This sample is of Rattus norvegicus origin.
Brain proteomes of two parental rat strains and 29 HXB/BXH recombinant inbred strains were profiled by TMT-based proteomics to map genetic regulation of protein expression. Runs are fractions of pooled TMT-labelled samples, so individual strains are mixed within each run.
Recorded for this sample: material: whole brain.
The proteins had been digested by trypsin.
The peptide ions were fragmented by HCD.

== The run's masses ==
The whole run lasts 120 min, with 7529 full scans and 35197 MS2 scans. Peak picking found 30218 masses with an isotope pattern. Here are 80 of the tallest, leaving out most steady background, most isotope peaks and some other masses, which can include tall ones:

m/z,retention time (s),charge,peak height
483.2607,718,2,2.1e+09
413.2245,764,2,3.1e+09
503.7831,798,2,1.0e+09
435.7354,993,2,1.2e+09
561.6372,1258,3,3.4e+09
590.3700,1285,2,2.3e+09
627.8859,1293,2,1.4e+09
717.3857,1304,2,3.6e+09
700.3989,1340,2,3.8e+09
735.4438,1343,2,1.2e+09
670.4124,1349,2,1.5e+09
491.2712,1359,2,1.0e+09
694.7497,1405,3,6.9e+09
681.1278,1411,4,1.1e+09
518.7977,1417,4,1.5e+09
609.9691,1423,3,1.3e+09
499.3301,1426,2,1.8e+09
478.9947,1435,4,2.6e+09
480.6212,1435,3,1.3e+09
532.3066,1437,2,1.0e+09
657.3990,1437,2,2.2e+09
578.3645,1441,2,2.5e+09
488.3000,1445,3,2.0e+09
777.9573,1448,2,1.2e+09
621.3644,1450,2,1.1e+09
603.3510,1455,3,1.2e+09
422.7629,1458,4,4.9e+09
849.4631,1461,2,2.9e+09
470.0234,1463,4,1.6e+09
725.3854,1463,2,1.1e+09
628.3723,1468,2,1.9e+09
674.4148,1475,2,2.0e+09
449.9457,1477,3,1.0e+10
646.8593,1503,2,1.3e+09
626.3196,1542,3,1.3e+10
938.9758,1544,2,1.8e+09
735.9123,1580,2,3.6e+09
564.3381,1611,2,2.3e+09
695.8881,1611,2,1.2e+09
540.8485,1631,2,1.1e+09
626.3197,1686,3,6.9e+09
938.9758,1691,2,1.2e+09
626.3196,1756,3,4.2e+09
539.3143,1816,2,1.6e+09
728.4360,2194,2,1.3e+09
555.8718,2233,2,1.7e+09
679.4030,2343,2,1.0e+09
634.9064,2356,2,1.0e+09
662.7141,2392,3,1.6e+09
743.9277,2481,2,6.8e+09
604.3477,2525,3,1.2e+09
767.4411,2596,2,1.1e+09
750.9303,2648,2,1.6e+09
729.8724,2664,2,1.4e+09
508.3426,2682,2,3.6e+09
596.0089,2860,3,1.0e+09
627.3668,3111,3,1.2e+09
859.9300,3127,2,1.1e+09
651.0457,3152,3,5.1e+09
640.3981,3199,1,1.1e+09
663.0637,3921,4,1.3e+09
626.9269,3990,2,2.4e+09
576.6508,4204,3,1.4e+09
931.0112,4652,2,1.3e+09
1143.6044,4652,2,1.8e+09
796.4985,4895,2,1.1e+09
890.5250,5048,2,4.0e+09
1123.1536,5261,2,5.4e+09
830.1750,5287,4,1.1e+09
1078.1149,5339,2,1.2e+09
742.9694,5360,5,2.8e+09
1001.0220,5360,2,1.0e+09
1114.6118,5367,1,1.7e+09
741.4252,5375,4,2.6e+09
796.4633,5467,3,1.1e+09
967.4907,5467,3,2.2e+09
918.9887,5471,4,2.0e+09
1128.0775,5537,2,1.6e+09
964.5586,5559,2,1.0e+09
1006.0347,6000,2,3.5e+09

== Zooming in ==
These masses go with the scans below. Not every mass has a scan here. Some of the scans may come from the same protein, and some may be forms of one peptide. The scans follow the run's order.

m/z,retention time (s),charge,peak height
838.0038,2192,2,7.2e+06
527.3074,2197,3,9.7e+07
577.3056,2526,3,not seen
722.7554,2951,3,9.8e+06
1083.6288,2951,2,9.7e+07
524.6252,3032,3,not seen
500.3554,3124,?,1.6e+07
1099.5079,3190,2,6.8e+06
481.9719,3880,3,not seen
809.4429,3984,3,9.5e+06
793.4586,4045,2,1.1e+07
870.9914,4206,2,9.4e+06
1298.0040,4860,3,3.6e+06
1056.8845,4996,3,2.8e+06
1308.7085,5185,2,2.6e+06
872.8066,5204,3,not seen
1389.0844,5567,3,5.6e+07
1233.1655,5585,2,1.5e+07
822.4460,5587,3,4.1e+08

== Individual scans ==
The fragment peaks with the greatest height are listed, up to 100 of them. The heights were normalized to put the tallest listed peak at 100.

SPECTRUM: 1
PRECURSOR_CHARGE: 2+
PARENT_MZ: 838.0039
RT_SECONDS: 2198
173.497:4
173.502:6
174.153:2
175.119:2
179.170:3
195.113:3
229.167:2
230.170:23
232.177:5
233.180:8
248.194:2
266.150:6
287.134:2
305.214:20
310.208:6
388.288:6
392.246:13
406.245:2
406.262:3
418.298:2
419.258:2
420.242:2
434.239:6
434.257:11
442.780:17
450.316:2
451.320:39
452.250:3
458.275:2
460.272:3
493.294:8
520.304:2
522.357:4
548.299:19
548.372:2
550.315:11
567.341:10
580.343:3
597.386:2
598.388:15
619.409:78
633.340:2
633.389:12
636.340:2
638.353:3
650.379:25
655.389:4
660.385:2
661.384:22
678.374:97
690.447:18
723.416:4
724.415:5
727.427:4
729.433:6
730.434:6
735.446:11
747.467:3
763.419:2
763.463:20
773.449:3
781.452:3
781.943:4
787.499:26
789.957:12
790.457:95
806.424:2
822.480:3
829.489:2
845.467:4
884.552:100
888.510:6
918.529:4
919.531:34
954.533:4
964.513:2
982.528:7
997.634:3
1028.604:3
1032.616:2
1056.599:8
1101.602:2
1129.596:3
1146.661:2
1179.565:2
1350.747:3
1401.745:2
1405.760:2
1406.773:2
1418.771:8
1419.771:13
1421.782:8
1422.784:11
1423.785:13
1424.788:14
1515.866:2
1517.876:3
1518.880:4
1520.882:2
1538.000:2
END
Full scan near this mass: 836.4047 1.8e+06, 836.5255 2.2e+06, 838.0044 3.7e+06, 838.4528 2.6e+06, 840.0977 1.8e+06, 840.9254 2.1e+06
First choice: [TMTpro]-STGQLPPAPAK[TMTpro] (prob. 99%)
Assigned peaks: 451.32 is y_1; 522.36 is y_2; 619.41 is y_3; 690.45 is y_4; 787.50 is y_5; 884.55 is y_6; 442.78 is y_6 2+; 997.63 is y_7; 392.25 is b_1; 493.29 is b_2; 550.32 is b_3; 678.37 is b_4; 888.51 is b_6; 1056.60 is b_8; 773.45 is b_5-H2O; 650.38 is a_4; 1028.60 is a_8; 829.49 is precursor-NH3 2+; 195.11 is internal PP; 266.15 is internal PPA; 287.13 is internal TGQ; 434.24 is internal PPAPA; 305.21 is whole tag

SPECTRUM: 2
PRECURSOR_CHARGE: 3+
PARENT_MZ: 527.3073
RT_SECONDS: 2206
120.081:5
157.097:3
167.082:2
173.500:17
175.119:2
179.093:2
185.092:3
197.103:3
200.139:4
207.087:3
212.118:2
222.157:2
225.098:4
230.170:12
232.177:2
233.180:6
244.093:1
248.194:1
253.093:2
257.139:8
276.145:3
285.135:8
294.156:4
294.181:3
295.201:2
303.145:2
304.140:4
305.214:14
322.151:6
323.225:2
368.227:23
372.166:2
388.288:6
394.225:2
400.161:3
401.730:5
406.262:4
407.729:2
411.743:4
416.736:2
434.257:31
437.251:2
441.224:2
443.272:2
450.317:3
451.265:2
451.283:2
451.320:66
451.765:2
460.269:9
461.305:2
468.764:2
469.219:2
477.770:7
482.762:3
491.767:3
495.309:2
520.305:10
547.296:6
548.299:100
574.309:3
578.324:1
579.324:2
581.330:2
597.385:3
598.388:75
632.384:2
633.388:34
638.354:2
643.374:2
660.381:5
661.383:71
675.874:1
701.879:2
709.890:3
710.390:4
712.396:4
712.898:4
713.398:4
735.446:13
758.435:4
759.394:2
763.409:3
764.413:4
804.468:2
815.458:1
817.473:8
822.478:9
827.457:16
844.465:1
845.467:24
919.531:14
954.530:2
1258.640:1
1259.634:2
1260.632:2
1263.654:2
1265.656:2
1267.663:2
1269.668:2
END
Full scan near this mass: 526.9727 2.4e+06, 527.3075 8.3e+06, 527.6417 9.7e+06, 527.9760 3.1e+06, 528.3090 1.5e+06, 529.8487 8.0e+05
First choice: [TMTpro]-ENLPSHFK[TMTpro] (prob. 99%)
Assigned peaks: 451.32 is y_1; 598.39 is y_2; 735.45 is y_3; 368.23 is y_3 2+; 822.48 is y_4; 411.74 is y_4 2+; 919.53 is y_5; 460.27 is y_5 2+; 434.26 is b_1; 548.30 is b_2; 661.38 is b_3; 758.44 is b_4; 845.47 is b_5; 491.77 is b_6 2+; 804.47 is y_4-H2O; 451.27 is y_5-H2O 2+; 643.37 is b_3-H2O; 827.46 is b_5-H2O; 482.76 is b_6-H2O 2+; 406.26 is a_1; 520.31 is a_2; 633.39 is a_3; 817.47 is a_5; 157.10 is internal PS-CO; 167.08 is internal PS-H2O; 185.09 is internal PS; 197.10 is internal SH-CO; 207.09 is internal SH-H2O; 225.10 is internal SH; 257.14 is internal HF-CO; 285.14 is internal HF; 304.14 is internal PSH-H2O; 322.15 is internal PSH; 372.17 is internal SHF; 469.22 is internal PSHF; 120.08 is F immonium; 305.21 is whole tag; 451.77 is y_5-H2O 2+ M+1

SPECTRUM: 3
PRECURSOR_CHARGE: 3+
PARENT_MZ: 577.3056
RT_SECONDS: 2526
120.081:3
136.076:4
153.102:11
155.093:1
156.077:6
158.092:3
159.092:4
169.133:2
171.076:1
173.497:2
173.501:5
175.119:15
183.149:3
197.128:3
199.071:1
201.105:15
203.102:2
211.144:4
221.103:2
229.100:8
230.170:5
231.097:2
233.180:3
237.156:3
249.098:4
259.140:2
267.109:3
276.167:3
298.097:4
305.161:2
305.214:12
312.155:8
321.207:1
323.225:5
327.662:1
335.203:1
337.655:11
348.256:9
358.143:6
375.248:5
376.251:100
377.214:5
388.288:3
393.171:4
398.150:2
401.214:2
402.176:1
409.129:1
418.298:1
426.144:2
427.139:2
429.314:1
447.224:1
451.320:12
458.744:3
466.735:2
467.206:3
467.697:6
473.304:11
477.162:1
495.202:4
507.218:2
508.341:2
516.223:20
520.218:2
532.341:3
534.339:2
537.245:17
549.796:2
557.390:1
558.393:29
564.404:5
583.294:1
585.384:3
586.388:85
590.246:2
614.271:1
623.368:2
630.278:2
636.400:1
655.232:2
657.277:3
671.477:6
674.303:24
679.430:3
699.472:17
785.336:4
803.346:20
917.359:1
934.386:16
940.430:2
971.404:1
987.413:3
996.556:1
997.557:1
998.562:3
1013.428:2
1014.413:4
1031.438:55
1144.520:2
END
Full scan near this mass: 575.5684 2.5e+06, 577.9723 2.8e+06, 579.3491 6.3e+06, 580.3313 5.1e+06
First choice: [TMTpro]-APLIPMEHC[Carbamidomethyl]TTR (prob. 99%)
Assigned peaks: 175.12 is y_1; 276.17 is y_2; 377.21 is y_3; 537.25 is y_4; 674.30 is y_5; 337.66 is y_5 2+; 803.35 is y_6; 402.18 is y_6 2+; 934.39 is y_7; 467.70 is y_7 2+; 1031.44 is y_8; 516.22 is y_8 2+; 1144.52 is y_9; 376.25 is b_1; 473.30 is b_2; 586.39 is b_3; 699.47 is b_4; 158.09 is y_1-NH3; 259.14 is y_2-NH3; 520.22 is y_4-NH3; 657.28 is y_5-NH3; 785.34 is y_6-H2O; 393.17 is y_6-H2O 2+; 917.36 is y_7-NH3; 1013.43 is y_8-H2O; 1014.41 is y_8-NH3; 507.22 is y_8-H2O 2+; 348.26 is a_1; 558.39 is a_3; 671.48 is a_4; 183.15 is internal PL-CO; 201.11 is internal PM-CO; 203.10 is internal TT; 211.14 is internal PL; 229.10 is internal PM; 249.10 is internal EH-H2O; 267.11 is internal EH; 298.10 is internal HC[Carbamidomethyl]; 358.14 is internal PME; 398.15 is internal MEH; 409.13 is internal EHC[Carbamidomethyl]-H2O; 427.14 is internal EHC[Carbamidomethyl]; 495.20 is internal PMEH; 655.23 is internal PMEHC[Carbamidomethyl]; 305.21 is whole tag

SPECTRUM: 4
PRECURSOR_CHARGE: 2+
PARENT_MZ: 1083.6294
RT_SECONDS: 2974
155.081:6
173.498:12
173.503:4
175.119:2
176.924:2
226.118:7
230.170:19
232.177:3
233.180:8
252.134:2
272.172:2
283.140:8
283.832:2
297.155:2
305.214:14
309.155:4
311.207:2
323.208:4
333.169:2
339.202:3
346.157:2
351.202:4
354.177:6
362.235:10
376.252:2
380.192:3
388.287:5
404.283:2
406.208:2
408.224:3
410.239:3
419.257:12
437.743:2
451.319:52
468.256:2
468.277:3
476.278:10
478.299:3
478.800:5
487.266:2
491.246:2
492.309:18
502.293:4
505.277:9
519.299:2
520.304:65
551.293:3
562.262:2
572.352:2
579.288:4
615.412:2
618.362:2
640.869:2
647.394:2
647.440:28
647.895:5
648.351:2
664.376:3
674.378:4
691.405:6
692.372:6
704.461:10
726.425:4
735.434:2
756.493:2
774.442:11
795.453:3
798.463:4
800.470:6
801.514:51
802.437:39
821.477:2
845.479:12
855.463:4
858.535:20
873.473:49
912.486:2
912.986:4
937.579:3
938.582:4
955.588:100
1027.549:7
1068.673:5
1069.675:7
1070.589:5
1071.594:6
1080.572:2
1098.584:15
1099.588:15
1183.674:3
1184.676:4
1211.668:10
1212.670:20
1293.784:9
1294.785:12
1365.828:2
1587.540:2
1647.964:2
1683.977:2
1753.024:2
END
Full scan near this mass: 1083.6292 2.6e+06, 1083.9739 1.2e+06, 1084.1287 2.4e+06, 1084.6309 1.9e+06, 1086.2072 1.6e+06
First choice: [TMTpro]-GGTPGQAPGALPGPGPVK[TMTpro] (prob. 99%)
Assigned peaks: 451.32 is y_1; 647.44 is y_3; 704.46 is y_4; 801.51 is y_5; 858.54 is y_6; 955.59 is y_7; 1068.67 is y_8; 1293.78 is y_11; 647.39 is y_11 2+; 362.24 is b_1; 419.26 is b_2; 520.30 is b_3; 674.38 is b_5; 802.44 is b_6; 873.47 is b_7; 1027.55 is b_9; 1098.58 is b_10; 1211.67 is b_11; 502.29 is b_3-H2O; 855.46 is b_7-H2O; 1080.57 is b_10-H2O; 492.31 is a_3; 774.44 is a_6; 845.48 is a_7; 1070.59 is a_10; 1183.67 is a_11; 155.08 is internal PG; 226.12 is internal APG; 252.13 is internal PGP; 283.14 is internal PGQ; 297.16 is internal QAP; 309.16 is internal PGPG; 339.20 is internal PGAL; 351.20 is internal PGPV; 354.18 is internal PGQA; 406.21 is internal PGPGP; 505.28 is internal PGPGPV; 305.21 is whole tag; 1071.59 is a_10 M+1; 1099.59 is b_10 M+1; 1184.68 is a_11 M+1; 1294.79 is y_11 M+1

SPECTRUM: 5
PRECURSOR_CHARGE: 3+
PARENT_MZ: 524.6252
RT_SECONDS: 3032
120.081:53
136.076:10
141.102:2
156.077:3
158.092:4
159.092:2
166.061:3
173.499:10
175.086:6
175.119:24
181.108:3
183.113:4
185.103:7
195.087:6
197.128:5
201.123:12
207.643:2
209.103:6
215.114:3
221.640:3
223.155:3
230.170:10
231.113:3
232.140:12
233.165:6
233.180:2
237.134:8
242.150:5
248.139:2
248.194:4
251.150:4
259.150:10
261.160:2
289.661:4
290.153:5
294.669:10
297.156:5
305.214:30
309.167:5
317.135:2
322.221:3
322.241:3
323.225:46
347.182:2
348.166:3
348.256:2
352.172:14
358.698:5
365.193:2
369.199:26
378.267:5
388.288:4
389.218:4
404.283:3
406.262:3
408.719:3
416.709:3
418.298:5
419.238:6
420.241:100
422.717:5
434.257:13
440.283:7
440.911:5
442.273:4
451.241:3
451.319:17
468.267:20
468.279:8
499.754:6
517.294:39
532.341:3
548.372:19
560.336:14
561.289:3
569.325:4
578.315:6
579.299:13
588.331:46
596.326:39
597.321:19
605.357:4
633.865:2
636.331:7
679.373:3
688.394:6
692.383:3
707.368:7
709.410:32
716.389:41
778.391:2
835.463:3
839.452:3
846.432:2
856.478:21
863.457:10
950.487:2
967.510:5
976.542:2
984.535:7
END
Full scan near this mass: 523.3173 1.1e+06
First choice: [TMTpro]-DPAQFLQVHGR (prob. 99%)
Assigned peaks: 175.12 is y_1; 232.14 is y_2; 369.20 is y_3; 185.10 is y_3 2+; 468.27 is y_4; 596.33 is y_5; 709.41 is y_6; 856.48 is y_7; 984.54 is y_8; 420.24 is b_1; 517.29 is b_2; 588.33 is b_3; 716.39 is b_4; 863.46 is b_5; 976.54 is b_6; 158.09 is y_1-NH3; 215.11 is y_2-NH3; 352.17 is y_3-NH3; 451.24 is y_4-NH3; 579.30 is y_5-NH3; 290.15 is y_5-NH3 2+; 692.38 is y_6-NH3; 839.45 is y_7-NH3; 967.51 is y_8-NH3; 846.43 is b_5-NH3; 560.34 is a_3; 688.39 is a_4; 835.46 is a_5; 195.09 is internal HG; 233.17 is internal FL-CO; 237.13 is internal VH; 242.15 is internal LQ; 261.16 is internal FL; 297.16 is internal PAQ; 365.19 is internal QVH; 389.22 is internal QFL; 120.08 is F immonium; 305.21 is whole tag

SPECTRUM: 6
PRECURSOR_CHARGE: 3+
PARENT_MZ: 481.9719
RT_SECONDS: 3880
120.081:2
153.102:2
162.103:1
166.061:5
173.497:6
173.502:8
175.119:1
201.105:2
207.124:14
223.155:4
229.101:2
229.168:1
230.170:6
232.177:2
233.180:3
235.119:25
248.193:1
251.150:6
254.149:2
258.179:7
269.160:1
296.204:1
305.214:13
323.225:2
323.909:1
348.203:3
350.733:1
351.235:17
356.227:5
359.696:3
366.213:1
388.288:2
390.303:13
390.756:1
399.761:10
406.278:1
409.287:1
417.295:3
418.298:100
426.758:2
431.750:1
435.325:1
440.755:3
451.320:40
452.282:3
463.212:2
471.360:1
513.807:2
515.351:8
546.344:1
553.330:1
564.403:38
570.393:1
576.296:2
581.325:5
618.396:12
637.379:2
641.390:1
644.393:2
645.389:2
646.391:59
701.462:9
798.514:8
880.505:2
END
First choice: [TMTpro]-LPMPHLK[TMTpro] (prob. 50%); or [TMTpro]-LPMPHIK[TMTpro] (prob. 50%)
Mass alone cannot separate the I and L versions.
Assigned peaks for the leading candidate: 451.32 is y_1; 564.40 is y_2; 701.46 is y_3; 351.24 is y_3 2+; 798.51 is y_4; 399.76 is y_4 2+; 513.81 is y_6 2+; 418.30 is b_1; 515.35 is b_2; 646.39 is b_3; 880.51 is b_5; 440.76 is b_5 2+; 431.75 is b_5-H2O 2+; 390.30 is a_1; 618.40 is a_3; 201.11 is internal PM-CO; 207.12 is internal PH-CO; 223.16 is internal HL-CO; 229.10 is internal PM; 235.12 is internal PH; 251.15 is internal HL; 348.20 is internal PHL; 463.21 is internal PMPH; 576.30 is internal PMPHL; 305.21 is whole tag

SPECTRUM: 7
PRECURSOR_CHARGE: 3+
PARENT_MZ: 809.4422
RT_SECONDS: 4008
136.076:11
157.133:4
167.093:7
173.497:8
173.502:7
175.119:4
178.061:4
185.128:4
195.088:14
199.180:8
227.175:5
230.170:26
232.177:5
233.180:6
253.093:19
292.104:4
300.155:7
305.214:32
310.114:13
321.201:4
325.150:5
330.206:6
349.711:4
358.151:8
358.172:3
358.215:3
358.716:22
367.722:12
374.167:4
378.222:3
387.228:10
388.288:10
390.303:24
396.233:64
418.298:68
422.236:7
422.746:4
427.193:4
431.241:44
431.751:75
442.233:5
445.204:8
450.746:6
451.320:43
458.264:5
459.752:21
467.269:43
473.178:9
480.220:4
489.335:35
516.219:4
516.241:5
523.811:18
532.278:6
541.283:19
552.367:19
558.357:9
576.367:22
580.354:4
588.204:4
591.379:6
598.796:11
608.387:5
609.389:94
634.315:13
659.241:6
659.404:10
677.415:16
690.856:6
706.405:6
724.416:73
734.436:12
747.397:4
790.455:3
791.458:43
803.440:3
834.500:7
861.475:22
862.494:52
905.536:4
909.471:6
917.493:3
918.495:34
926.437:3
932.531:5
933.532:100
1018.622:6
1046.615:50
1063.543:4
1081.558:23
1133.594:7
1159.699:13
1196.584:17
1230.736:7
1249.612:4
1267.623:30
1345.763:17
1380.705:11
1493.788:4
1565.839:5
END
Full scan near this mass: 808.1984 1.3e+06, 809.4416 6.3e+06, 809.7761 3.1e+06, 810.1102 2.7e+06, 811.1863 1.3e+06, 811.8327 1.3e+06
First choice: [TMTpro]-IASTGGAALIADYGHDGTK[TMTpro] (prob. 99%)
Assigned peaks: 451.32 is y_1; 552.37 is y_2; 609.39 is y_3; 724.42 is y_4; 861.48 is y_5; 431.24 is y_5 2+; 918.50 is y_6; 459.75 is y_6 2+; 1081.56 is y_7; 541.28 is y_7 2+; 1196.58 is y_8; 598.80 is y_8 2+; 1267.62 is y_9; 634.32 is y_9 2+; 1380.71 is y_10; 690.86 is y_10 2+; 1493.79 is y_11; 747.40 is y_11 2+; 418.30 is b_1; 489.34 is b_2; 576.37 is b_3; 677.42 is b_4; 734.44 is b_5; 791.46 is b_6; 862.49 is b_7; 933.53 is b_8; 1046.62 is b_9; 1159.70 is b_10; 1230.74 is b_11; 1345.76 is b_12; 1565.84 is b_14; 909.47 is b_16 2+; 591.38 is y_3-H2O; 706.41 is y_4-H2O; 422.24 is y_5-H2O 2+; 450.75 is y_6-H2O 2+; 1063.54 is y_7-H2O; 532.28 is y_7-H2O 2+; 1249.61 is y_9-H2O; 558.36 is b_3-H2O; 659.40 is b_4-H2O; 390.30 is a_1; 834.50 is a_7; 905.54 is a_8; 1018.62 is a_9; 803.44 is precursor-H2O 3+; 157.13 is internal AL-CO; 167.09 is internal GH-CO; 185.13 is internal AL; 195.09 is internal GH; 199.18 is internal LI-CO; 227.18 is internal LI; 253.09 is internal HD; 300.16 is internal IAD; 310.11 is internal GHD; 358.15 is internal YGH; 473.18 is internal DYGH; 136.08 is Y immonium; 305.21 is whole tag

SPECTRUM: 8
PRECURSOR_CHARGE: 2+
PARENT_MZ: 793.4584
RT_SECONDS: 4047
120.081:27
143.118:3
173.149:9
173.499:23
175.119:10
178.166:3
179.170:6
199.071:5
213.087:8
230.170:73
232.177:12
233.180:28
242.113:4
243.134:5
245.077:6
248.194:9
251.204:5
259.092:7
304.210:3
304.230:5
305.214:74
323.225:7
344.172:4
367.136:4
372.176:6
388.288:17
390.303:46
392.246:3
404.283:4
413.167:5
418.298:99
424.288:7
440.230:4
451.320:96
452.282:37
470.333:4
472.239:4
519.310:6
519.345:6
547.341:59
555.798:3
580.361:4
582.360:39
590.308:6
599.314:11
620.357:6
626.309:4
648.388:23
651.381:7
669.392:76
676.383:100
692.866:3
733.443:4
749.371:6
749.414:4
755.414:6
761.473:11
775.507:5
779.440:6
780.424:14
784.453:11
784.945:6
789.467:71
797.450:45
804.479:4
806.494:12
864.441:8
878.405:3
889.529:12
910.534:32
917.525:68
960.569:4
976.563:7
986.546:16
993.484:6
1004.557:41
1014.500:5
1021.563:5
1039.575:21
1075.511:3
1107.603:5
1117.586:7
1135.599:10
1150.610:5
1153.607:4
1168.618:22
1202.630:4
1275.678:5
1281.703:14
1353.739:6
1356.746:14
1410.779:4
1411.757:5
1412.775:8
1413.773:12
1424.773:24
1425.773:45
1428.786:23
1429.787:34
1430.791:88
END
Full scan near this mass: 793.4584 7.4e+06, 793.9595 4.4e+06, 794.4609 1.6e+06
First choice: [TMTpro]-LEELQSMK[TMTpro] (prob. 99%)
Assigned peaks: 451.32 is y_1; 582.36 is y_2; 669.39 is y_3; 797.45 is y_4; 910.53 is y_5; 1039.58 is y_6; 1168.62 is y_7; 418.30 is b_1; 547.34 is b_2; 676.38 is b_3; 789.47 is b_4; 917.53 is b_5; 1004.56 is b_6; 1135.60 is b_7; 651.38 is y_3-H2O; 779.44 is y_4-H2O; 780.42 is y_4-NH3; 1021.56 is y_6-H2O; 1150.61 is y_7-H2O; 986.55 is b_6-H2O; 1117.59 is b_7-H2O; 390.30 is a_1; 519.35 is a_2; 648.39 is a_3; 761.47 is a_4; 889.53 is a_5; 976.56 is a_6; 1107.60 is a_7; 784.45 is precursor-H2O 2+; 784.95 is precursor-NH3 2+; 243.13 is internal EL; 259.09 is internal EE; 372.18 is internal EEL; 305.21 is whole tag

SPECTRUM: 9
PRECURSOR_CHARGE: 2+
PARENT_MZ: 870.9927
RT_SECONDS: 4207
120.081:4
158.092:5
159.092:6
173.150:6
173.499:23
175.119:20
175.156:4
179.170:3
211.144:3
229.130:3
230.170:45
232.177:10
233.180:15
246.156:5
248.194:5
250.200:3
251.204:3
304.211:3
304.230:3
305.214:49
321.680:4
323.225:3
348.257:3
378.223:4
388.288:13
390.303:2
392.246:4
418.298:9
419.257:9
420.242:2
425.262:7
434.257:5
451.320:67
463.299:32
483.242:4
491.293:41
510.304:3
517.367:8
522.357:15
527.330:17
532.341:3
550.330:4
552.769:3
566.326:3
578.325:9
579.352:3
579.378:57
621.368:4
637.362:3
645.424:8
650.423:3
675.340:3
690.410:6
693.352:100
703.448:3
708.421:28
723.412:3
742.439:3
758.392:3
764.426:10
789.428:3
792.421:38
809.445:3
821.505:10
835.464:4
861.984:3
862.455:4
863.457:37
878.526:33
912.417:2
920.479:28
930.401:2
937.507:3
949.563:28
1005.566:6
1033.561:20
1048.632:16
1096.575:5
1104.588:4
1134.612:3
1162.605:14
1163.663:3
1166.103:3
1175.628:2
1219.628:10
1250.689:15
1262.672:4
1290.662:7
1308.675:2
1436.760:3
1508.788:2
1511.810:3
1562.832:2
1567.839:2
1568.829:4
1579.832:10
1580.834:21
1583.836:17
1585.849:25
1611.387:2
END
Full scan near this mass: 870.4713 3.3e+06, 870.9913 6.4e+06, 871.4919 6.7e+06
First choice: [TMTpro]-WSDVAGLEGAK[TMTpro] (prob. 99%)
Assigned peaks: 451.32 is y_1; 522.36 is y_2; 579.38 is y_3; 708.42 is y_4; 821.51 is y_5; 878.53 is y_6; 949.56 is y_7; 1048.63 is y_8; 1163.66 is y_9; 1250.69 is y_10; 491.29 is b_1; 578.33 is b_2; 693.35 is b_3; 792.42 is b_4; 863.46 is b_5; 920.48 is b_6; 1033.56 is b_7; 1162.61 is b_8; 1219.63 is b_9; 1290.66 is b_10; 690.41 is y_4-H2O; 675.34 is b_3-H2O; 463.30 is a_1; 550.33 is a_2; 764.43 is a_4; 835.46 is a_5; 1005.57 is a_7; 1134.61 is a_8; 1262.67 is a_10; 861.98 is precursor-H2O 2+; 159.09 is W immonium; 305.21 is whole tag

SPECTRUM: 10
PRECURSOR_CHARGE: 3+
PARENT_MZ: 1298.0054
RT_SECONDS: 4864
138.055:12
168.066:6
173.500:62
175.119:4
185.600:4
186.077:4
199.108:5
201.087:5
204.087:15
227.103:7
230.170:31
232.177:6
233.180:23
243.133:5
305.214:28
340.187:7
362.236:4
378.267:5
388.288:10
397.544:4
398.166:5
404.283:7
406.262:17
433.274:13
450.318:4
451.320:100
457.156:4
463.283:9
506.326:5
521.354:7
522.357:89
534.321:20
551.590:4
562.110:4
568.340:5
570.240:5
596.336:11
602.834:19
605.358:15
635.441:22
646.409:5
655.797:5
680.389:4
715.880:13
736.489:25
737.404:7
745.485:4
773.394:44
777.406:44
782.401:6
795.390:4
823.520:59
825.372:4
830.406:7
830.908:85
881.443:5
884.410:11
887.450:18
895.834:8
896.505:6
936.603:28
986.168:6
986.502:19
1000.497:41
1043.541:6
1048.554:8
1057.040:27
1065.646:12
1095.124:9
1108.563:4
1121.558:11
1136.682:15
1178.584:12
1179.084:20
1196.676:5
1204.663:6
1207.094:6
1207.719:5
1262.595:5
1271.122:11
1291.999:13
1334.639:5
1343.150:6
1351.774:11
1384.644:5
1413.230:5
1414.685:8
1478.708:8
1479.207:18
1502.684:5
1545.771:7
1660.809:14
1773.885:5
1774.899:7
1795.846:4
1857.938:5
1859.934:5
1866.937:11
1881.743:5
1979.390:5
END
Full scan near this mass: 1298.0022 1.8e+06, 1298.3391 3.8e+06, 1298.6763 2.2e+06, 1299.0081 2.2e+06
First choice: [TMTpro]-TGAAGDSLARPEDDLPEIENGQGSAAEISTIAK[TMTpro] (prob. 99%)
Assigned peaks: 451.32 is y_1; 522.36 is y_2; 635.44 is y_3; 736.49 is y_4; 823.52 is y_5; 936.60 is y_6; 1065.65 is y_7; 1136.68 is y_8; 1207.72 is y_9; 1351.77 is y_11; 406.26 is b_1; 463.28 is b_2; 534.32 is b_3; 605.36 is b_4; 777.41 is b_6; 1048.55 is b_9; 1204.66 is b_10; 602.83 is b_10 2+; 715.88 is b_12 2+; 1545.77 is b_13; 773.39 is b_13 2+; 1660.81 is b_14; 830.91 is b_14 2+; 1773.89 is b_15; 887.45 is b_15 2+; 1000.50 is b_17 2+; 1057.04 is b_18 2+; 1121.56 is b_19 2+; 1178.58 is b_20 2+; 1207.09 is b_21 2+; 1271.12 is b_22 2+; 1343.15 is b_24 2+; 1478.71 is b_27 2+; 1334.64 is b_24-NH3 2+; 378.27 is a_1; 506.33 is a_3; 1292.00 is precursor-H2O 3+; 199.11 is internal PE-CO; 201.09 is internal AE; 227.10 is internal PE; 243.13 is internal EI; 340.19 is internal LPE; 457.16 is internal PEDD; 570.24 is internal PEDDL; 305.21 is whole tag; 1179.08 is b_20 2+ M+1; 1479.21 is b_27 2+ M+1; 1774.90 is b_15 M+1

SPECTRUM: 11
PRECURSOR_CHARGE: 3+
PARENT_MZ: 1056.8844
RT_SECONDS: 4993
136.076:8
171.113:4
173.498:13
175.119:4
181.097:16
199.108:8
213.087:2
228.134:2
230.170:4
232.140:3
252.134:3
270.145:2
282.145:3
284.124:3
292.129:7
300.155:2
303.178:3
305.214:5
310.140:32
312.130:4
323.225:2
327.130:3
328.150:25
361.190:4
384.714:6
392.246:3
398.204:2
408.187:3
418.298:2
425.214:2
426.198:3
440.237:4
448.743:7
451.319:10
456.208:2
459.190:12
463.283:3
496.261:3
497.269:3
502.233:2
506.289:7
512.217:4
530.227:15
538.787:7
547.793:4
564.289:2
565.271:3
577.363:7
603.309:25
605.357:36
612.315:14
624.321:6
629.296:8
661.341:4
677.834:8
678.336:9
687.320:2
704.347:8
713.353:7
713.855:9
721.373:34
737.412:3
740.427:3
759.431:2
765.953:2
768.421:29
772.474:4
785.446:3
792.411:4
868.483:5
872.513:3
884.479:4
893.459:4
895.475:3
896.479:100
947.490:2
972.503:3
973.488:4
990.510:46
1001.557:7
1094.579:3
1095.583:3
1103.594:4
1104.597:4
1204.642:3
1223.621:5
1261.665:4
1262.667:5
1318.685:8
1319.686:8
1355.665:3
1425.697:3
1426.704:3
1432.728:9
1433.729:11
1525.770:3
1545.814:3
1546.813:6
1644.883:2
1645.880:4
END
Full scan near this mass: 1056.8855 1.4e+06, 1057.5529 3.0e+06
First choice: [TMTpro]-SNVYQPTEMAVVLNGGTIPTAPPSHAGR (prob. 99%)
Assigned peaks: 175.12 is y_1; 232.14 is y_2; 303.18 is y_3; 440.24 is y_4; 624.32 is y_6; 721.37 is y_7; 361.19 is y_7 2+; 792.41 is y_8; 893.46 is y_9; 990.51 is y_10; 1103.59 is y_11; 1204.64 is y_12; 1261.67 is y_13; 1318.69 is y_14; 1432.73 is y_15; 1545.81 is y_16; 1644.88 is y_17; 392.25 is b_1; 506.29 is b_2; 605.36 is b_3; 768.42 is b_4; 896.48 is b_5; 1094.58 is b_7; 1223.62 is b_8; 1425.70 is b_10; 1433.73 is b_25 2+; 704.35 is y_7-NH3; 972.50 is y_10-H2O; 973.49 is y_10-NH3; 577.36 is a_3; 740.43 is a_4; 868.48 is a_5; 171.11 is internal AV; 181.10 is internal PT-H2O; 199.11 is internal PT; 228.13 is internal LN; 252.13 is internal PTA-H2O; 270.15 is internal PTA; 282.15 is internal PPS; 292.13 is internal YQ; 310.14 is internal PTE-H2O; 328.15 is internal PTE; 456.21 is internal QPTE; 459.19 is internal PTEM; 530.23 is internal PTEMA; 629.30 is internal PTEMAV; 136.08 is Y immonium; 305.21 is whole tag; 1095.58 is b_7 M+1; 1104.60 is y_11 M+1; 1262.67 is y_13 M+1; 1319.69 is y_14 M+1; 1426.70 is b_10 M+1; 1645.88 is y_17 M+1

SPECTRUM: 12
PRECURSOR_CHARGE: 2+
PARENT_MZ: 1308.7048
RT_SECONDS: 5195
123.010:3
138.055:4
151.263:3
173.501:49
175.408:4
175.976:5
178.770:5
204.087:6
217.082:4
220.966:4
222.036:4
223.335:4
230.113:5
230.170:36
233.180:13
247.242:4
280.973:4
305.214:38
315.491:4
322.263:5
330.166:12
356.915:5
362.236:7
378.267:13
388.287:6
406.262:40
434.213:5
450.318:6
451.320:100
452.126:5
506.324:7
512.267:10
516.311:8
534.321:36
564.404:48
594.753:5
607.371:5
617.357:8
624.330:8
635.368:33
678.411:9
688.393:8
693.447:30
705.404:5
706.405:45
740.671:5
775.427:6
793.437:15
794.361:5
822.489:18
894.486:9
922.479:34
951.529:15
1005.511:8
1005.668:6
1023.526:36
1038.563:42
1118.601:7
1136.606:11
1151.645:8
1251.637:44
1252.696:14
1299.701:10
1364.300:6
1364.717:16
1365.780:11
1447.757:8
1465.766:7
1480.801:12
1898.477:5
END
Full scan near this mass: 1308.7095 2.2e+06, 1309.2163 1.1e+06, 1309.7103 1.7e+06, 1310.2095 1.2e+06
First choice: [TMTpro]-TQTASETLDITISEEEIK[TMTpro] (prob. 99%)
Assigned peaks: 451.32 is y_1; 564.40 is y_2; 693.45 is y_3; 822.49 is y_4; 951.53 is y_5; 1038.56 is y_6; 1151.65 is y_7; 1252.70 is y_8; 1365.78 is y_9; 1480.80 is y_10; 406.26 is b_1; 534.32 is b_2; 635.37 is b_3; 706.41 is b_4; 793.44 is b_5; 922.48 is b_6; 1023.53 is b_7; 1136.61 is b_8; 1251.64 is b_9; 1364.72 is b_10; 1465.77 is b_11; 516.31 is b_2-H2O; 617.36 is b_3-H2O; 688.39 is b_4-H2O; 775.43 is b_5-H2O; 1005.51 is b_7-H2O; 1118.60 is b_8-H2O; 1447.76 is b_11-H2O; 378.27 is a_1; 506.32 is a_2; 607.37 is a_3; 678.41 is a_4; 894.49 is a_6; 1299.70 is precursor-H2O 2+; 217.08 is internal SE; 230.11 is internal QT; 330.17 is internal TLD; 305.21 is whole tag

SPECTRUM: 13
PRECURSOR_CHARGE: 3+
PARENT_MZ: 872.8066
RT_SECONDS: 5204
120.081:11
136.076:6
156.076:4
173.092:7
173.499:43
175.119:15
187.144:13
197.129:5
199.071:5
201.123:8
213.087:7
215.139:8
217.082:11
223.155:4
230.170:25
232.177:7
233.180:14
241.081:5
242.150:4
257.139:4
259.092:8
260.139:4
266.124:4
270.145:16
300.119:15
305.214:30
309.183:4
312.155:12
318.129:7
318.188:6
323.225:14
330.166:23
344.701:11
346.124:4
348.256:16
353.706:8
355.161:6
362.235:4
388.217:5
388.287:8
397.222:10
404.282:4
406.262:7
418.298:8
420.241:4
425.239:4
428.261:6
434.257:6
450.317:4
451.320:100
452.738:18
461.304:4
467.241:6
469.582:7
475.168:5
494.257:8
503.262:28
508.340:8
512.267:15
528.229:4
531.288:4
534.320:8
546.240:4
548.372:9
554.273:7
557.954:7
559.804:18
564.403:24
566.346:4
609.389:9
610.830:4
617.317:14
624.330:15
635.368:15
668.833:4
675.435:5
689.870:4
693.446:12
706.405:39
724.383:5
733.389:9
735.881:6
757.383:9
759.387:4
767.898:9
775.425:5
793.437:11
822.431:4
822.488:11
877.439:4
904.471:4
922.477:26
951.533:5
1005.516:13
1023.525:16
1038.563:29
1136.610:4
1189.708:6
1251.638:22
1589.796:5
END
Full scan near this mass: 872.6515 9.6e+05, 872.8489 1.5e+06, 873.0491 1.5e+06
The same neutral mass as scan 12, in a different charge state and at about the same time. Recurring here: scan 12's b_8, b_9, y_1, y_2, y_3, y_4, y_5 and y_6.
First choice: [TMTpro]-TQTASETLDITISEEEIK[TMTpro] (prob. 99%)
Assigned peaks: 451.32 is y_1; 564.40 is y_2; 693.45 is y_3; 822.49 is y_4; 951.53 is y_5; 1038.56 is y_6; 406.26 is b_1; 534.32 is b_2; 635.37 is b_3; 706.41 is b_4; 793.44 is b_5; 922.48 is b_6; 1023.53 is b_7; 1136.61 is b_8; 1251.64 is b_9; 675.44 is y_3-H2O; 775.43 is b_5-H2O; 904.47 is b_6-H2O; 1005.52 is b_7-H2O; 300.12 is internal SET-H2O; 312.16 is internal TLD-H2O; 318.13 is internal SET; 330.17 is internal TLD; 346.12 is internal SEE; 475.17 is internal SEEE; 305.21 is whole tag

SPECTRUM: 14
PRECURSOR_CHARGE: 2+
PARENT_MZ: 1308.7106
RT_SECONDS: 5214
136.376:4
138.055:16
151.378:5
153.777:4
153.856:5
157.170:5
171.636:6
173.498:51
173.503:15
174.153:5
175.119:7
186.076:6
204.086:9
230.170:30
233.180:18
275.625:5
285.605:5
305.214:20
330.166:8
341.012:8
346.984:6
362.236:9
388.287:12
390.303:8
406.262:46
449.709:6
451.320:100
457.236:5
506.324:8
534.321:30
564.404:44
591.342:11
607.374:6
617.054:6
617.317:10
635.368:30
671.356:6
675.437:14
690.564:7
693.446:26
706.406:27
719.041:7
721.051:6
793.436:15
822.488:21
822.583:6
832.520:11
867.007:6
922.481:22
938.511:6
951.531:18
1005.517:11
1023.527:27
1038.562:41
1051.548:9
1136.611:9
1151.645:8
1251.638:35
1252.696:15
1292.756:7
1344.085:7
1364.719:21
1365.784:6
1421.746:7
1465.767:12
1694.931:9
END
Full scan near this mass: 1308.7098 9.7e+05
The same neutral mass as scan 13, in a different charge state and at about the same time. Shared peaks include that scan's b_8, b_9, y_1, y_2, y_3, y_4, y_5 and y_6.
First choice: [TMTpro]-TQTASETLDITISEEEIK[TMTpro] (prob. 99%)
Assigned peaks: 451.32 is y_1; 564.40 is y_2; 693.45 is y_3; 822.49 is y_4; 951.53 is y_5; 1038.56 is y_6; 1151.65 is y_7; 1252.70 is y_8; 1365.78 is y_9; 1694.93 is y_12; 406.26 is b_1; 534.32 is b_2; 635.37 is b_3; 706.41 is b_4; 793.44 is b_5; 922.48 is b_6; 1023.53 is b_7; 1136.61 is b_8; 1251.64 is b_9; 1364.72 is b_10; 1465.77 is b_11; 675.44 is y_3-H2O; 1005.52 is b_7-H2O; 506.32 is a_2; 607.37 is a_3; 330.17 is internal TLD; 305.21 is whole tag

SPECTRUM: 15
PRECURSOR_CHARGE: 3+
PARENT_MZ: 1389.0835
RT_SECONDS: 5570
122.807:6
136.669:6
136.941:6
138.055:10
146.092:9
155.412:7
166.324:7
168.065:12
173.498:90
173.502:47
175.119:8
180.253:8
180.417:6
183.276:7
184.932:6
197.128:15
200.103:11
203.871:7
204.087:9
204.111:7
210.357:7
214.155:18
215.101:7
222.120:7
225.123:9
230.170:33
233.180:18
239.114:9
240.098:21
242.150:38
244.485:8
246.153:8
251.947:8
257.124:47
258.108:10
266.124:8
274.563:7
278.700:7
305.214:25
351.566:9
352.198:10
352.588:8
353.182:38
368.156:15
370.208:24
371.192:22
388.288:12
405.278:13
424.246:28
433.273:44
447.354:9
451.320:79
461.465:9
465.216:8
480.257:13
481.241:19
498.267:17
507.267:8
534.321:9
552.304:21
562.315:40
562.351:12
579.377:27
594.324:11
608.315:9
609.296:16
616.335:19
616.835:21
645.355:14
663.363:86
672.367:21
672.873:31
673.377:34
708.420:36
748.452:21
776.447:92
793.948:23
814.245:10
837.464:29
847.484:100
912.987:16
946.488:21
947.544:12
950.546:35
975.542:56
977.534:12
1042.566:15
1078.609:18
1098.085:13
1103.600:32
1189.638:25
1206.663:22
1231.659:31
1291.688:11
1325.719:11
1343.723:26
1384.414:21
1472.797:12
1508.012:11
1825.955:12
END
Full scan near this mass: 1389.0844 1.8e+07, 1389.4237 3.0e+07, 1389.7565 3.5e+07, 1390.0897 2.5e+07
First choice: [TMTpro]-QETLAQQQLQLEQIQQLQQQLHQQLEEQK[TMTpro] (prob. 99%)
Assigned peaks: 451.32 is y_1; 579.38 is y_2; 708.42 is y_3; 837.46 is y_4; 950.55 is y_5; 1078.61 is y_6; 1206.66 is y_7; 1343.72 is y_8; 672.37 is y_8 2+; 977.53 is y_13 2+; 433.27 is b_1; 562.32 is b_2; 663.36 is b_3; 776.45 is b_4; 847.48 is b_5; 975.54 is b_6; 1103.60 is b_7; 1231.66 is b_8; 1472.80 is b_10; 562.35 is y_2-NH3; 1189.64 is y_7-NH3; 1325.72 is y_8-H2O; 645.36 is b_3-H2O; 1825.96 is b_13-NH3; 405.28 is a_1; 534.32 is a_2; 748.45 is a_4; 947.54 is a_6; 200.10 is internal AQ; 214.16 is internal QL-CO; 240.10 is internal EQ-H2O; 242.15 is internal QL; 257.12 is internal QQ; 258.11 is internal EQ; 266.12 is internal HQ; 353.18 is internal QLE-H2O; 370.21 is internal QQL; 371.19 is internal QLE; 498.27 is internal QQQL; 507.27 is internal QQLH; 305.21 is whole tag; 672.87 is y_8 2+ M+1; 673.38 is y_8 2+ M+2

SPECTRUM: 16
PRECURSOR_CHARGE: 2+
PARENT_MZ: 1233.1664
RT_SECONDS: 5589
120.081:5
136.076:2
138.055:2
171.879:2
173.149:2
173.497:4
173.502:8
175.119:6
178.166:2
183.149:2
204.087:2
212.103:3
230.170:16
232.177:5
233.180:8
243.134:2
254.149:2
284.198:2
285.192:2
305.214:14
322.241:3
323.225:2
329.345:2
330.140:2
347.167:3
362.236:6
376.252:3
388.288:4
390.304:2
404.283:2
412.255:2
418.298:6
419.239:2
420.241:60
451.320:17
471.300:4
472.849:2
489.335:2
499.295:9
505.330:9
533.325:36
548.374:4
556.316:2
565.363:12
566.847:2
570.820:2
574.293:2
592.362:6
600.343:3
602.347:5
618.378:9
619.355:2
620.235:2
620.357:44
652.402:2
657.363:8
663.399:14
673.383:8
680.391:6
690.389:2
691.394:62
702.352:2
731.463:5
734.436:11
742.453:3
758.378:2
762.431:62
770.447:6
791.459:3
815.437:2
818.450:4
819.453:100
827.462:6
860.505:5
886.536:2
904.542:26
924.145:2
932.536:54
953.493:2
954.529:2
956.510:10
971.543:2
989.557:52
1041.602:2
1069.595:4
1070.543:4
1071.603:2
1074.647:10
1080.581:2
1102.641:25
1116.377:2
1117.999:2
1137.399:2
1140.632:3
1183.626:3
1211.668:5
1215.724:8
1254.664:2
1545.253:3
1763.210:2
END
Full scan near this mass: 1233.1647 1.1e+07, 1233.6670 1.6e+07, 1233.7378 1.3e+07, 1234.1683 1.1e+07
First choice: [TMTpro]-GHTGIGELAAALNEFDNK[TMTpro] (prob. 90%)
Assigned peaks: 451.32 is y_1; 565.36 is y_2; 680.39 is y_3; 1070.54 is y_6; 1183.63 is y_7; 1254.66 is y_8; 362.24 is b_1; 499.30 is b_2; 600.34 is b_3; 657.36 is b_4; 770.45 is b_5; 827.46 is b_6; 956.51 is b_7; 1069.60 is b_8; 1140.63 is b_9; 570.82 is b_9 2+; 1211.67 is b_10; 471.30 is a_2; 742.45 is a_5; 1041.60 is a_8; 120.08 is F immonium; 305.21 is whole tag

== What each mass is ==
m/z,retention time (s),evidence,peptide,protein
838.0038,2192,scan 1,[TMTpro]-STGQLPPAPAK[TMTpro],Pclo
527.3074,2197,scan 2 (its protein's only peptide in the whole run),[TMTpro]-ENLPSHFK[TMTpro],Pip4k2c (rests on one peptide)
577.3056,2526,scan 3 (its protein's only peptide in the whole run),[TMTpro]-APLIPMEHC[Carbamidomethyl]TTR,Sparc (rests on one peptide)
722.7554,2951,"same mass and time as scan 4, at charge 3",[TMTpro]-GGTPGQAPGALPGPGPVK[TMTpro],Dctn1
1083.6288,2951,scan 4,[TMTpro]-GGTPGQAPGALPGPGPVK[TMTpro],Dctn1
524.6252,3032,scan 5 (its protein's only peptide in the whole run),[TMTpro]-DPAQFLQVHGR,Clasrp (rests on one peptide)
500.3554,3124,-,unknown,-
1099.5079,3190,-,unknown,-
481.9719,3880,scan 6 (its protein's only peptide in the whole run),[TMTpro]-LPMPHLK[TMTpro] (I or L uncertain),Selenbp1 (or a close relative) (rests on one peptide)
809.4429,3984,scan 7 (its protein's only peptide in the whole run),[TMTpro]-IASTGGAALIADYGHDGTK[TMTpro],Ndufaf7 (rests on one peptide)
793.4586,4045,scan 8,[TMTpro]-LEELQSMK[TMTpro],Pclo
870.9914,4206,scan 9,[TMTpro]-WSDVAGLEGAK[TMTpro],Vps4b
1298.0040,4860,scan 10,[TMTpro]-TGAAGDSLARPEDDLPEIENGQGSAAEISTIAK[TMTpro],Elfn2
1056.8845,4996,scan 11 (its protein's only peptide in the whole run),[TMTpro]-SNVYQPTEMAVVLNGGTIPTAPPSHAGR,Gprc5b (rests on one peptide)
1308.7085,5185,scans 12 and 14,[TMTpro]-TQTASETLDITISEEEIK[TMTpro],Pclo
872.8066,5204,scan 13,[TMTpro]-TQTASETLDITISEEEIK[TMTpro],Pclo
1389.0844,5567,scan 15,[TMTpro]-QETLAQQQLQLEQIQQLQQQLHQQLEEQK[TMTpro],Pclo
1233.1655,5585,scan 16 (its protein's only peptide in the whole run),[TMTpro]-GHTGIGELAAALNEFDNK[TMTpro],Ctnna2 (rests on one peptide)
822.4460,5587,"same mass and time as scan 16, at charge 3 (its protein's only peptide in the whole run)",[TMTpro]-GHTGIGELAAALNEFDNK[TMTpro],Ctnna2 (rests on one peptide)

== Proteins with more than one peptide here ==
- Scans 1, 8, 12, 13, 14 and 15: 4 peptides of Protein piccolo (Pclo, Q9JKS6). These scans cover residues 933-943, 1400-1417, 3202-3209 and 3228-3256 of its 5085 residues.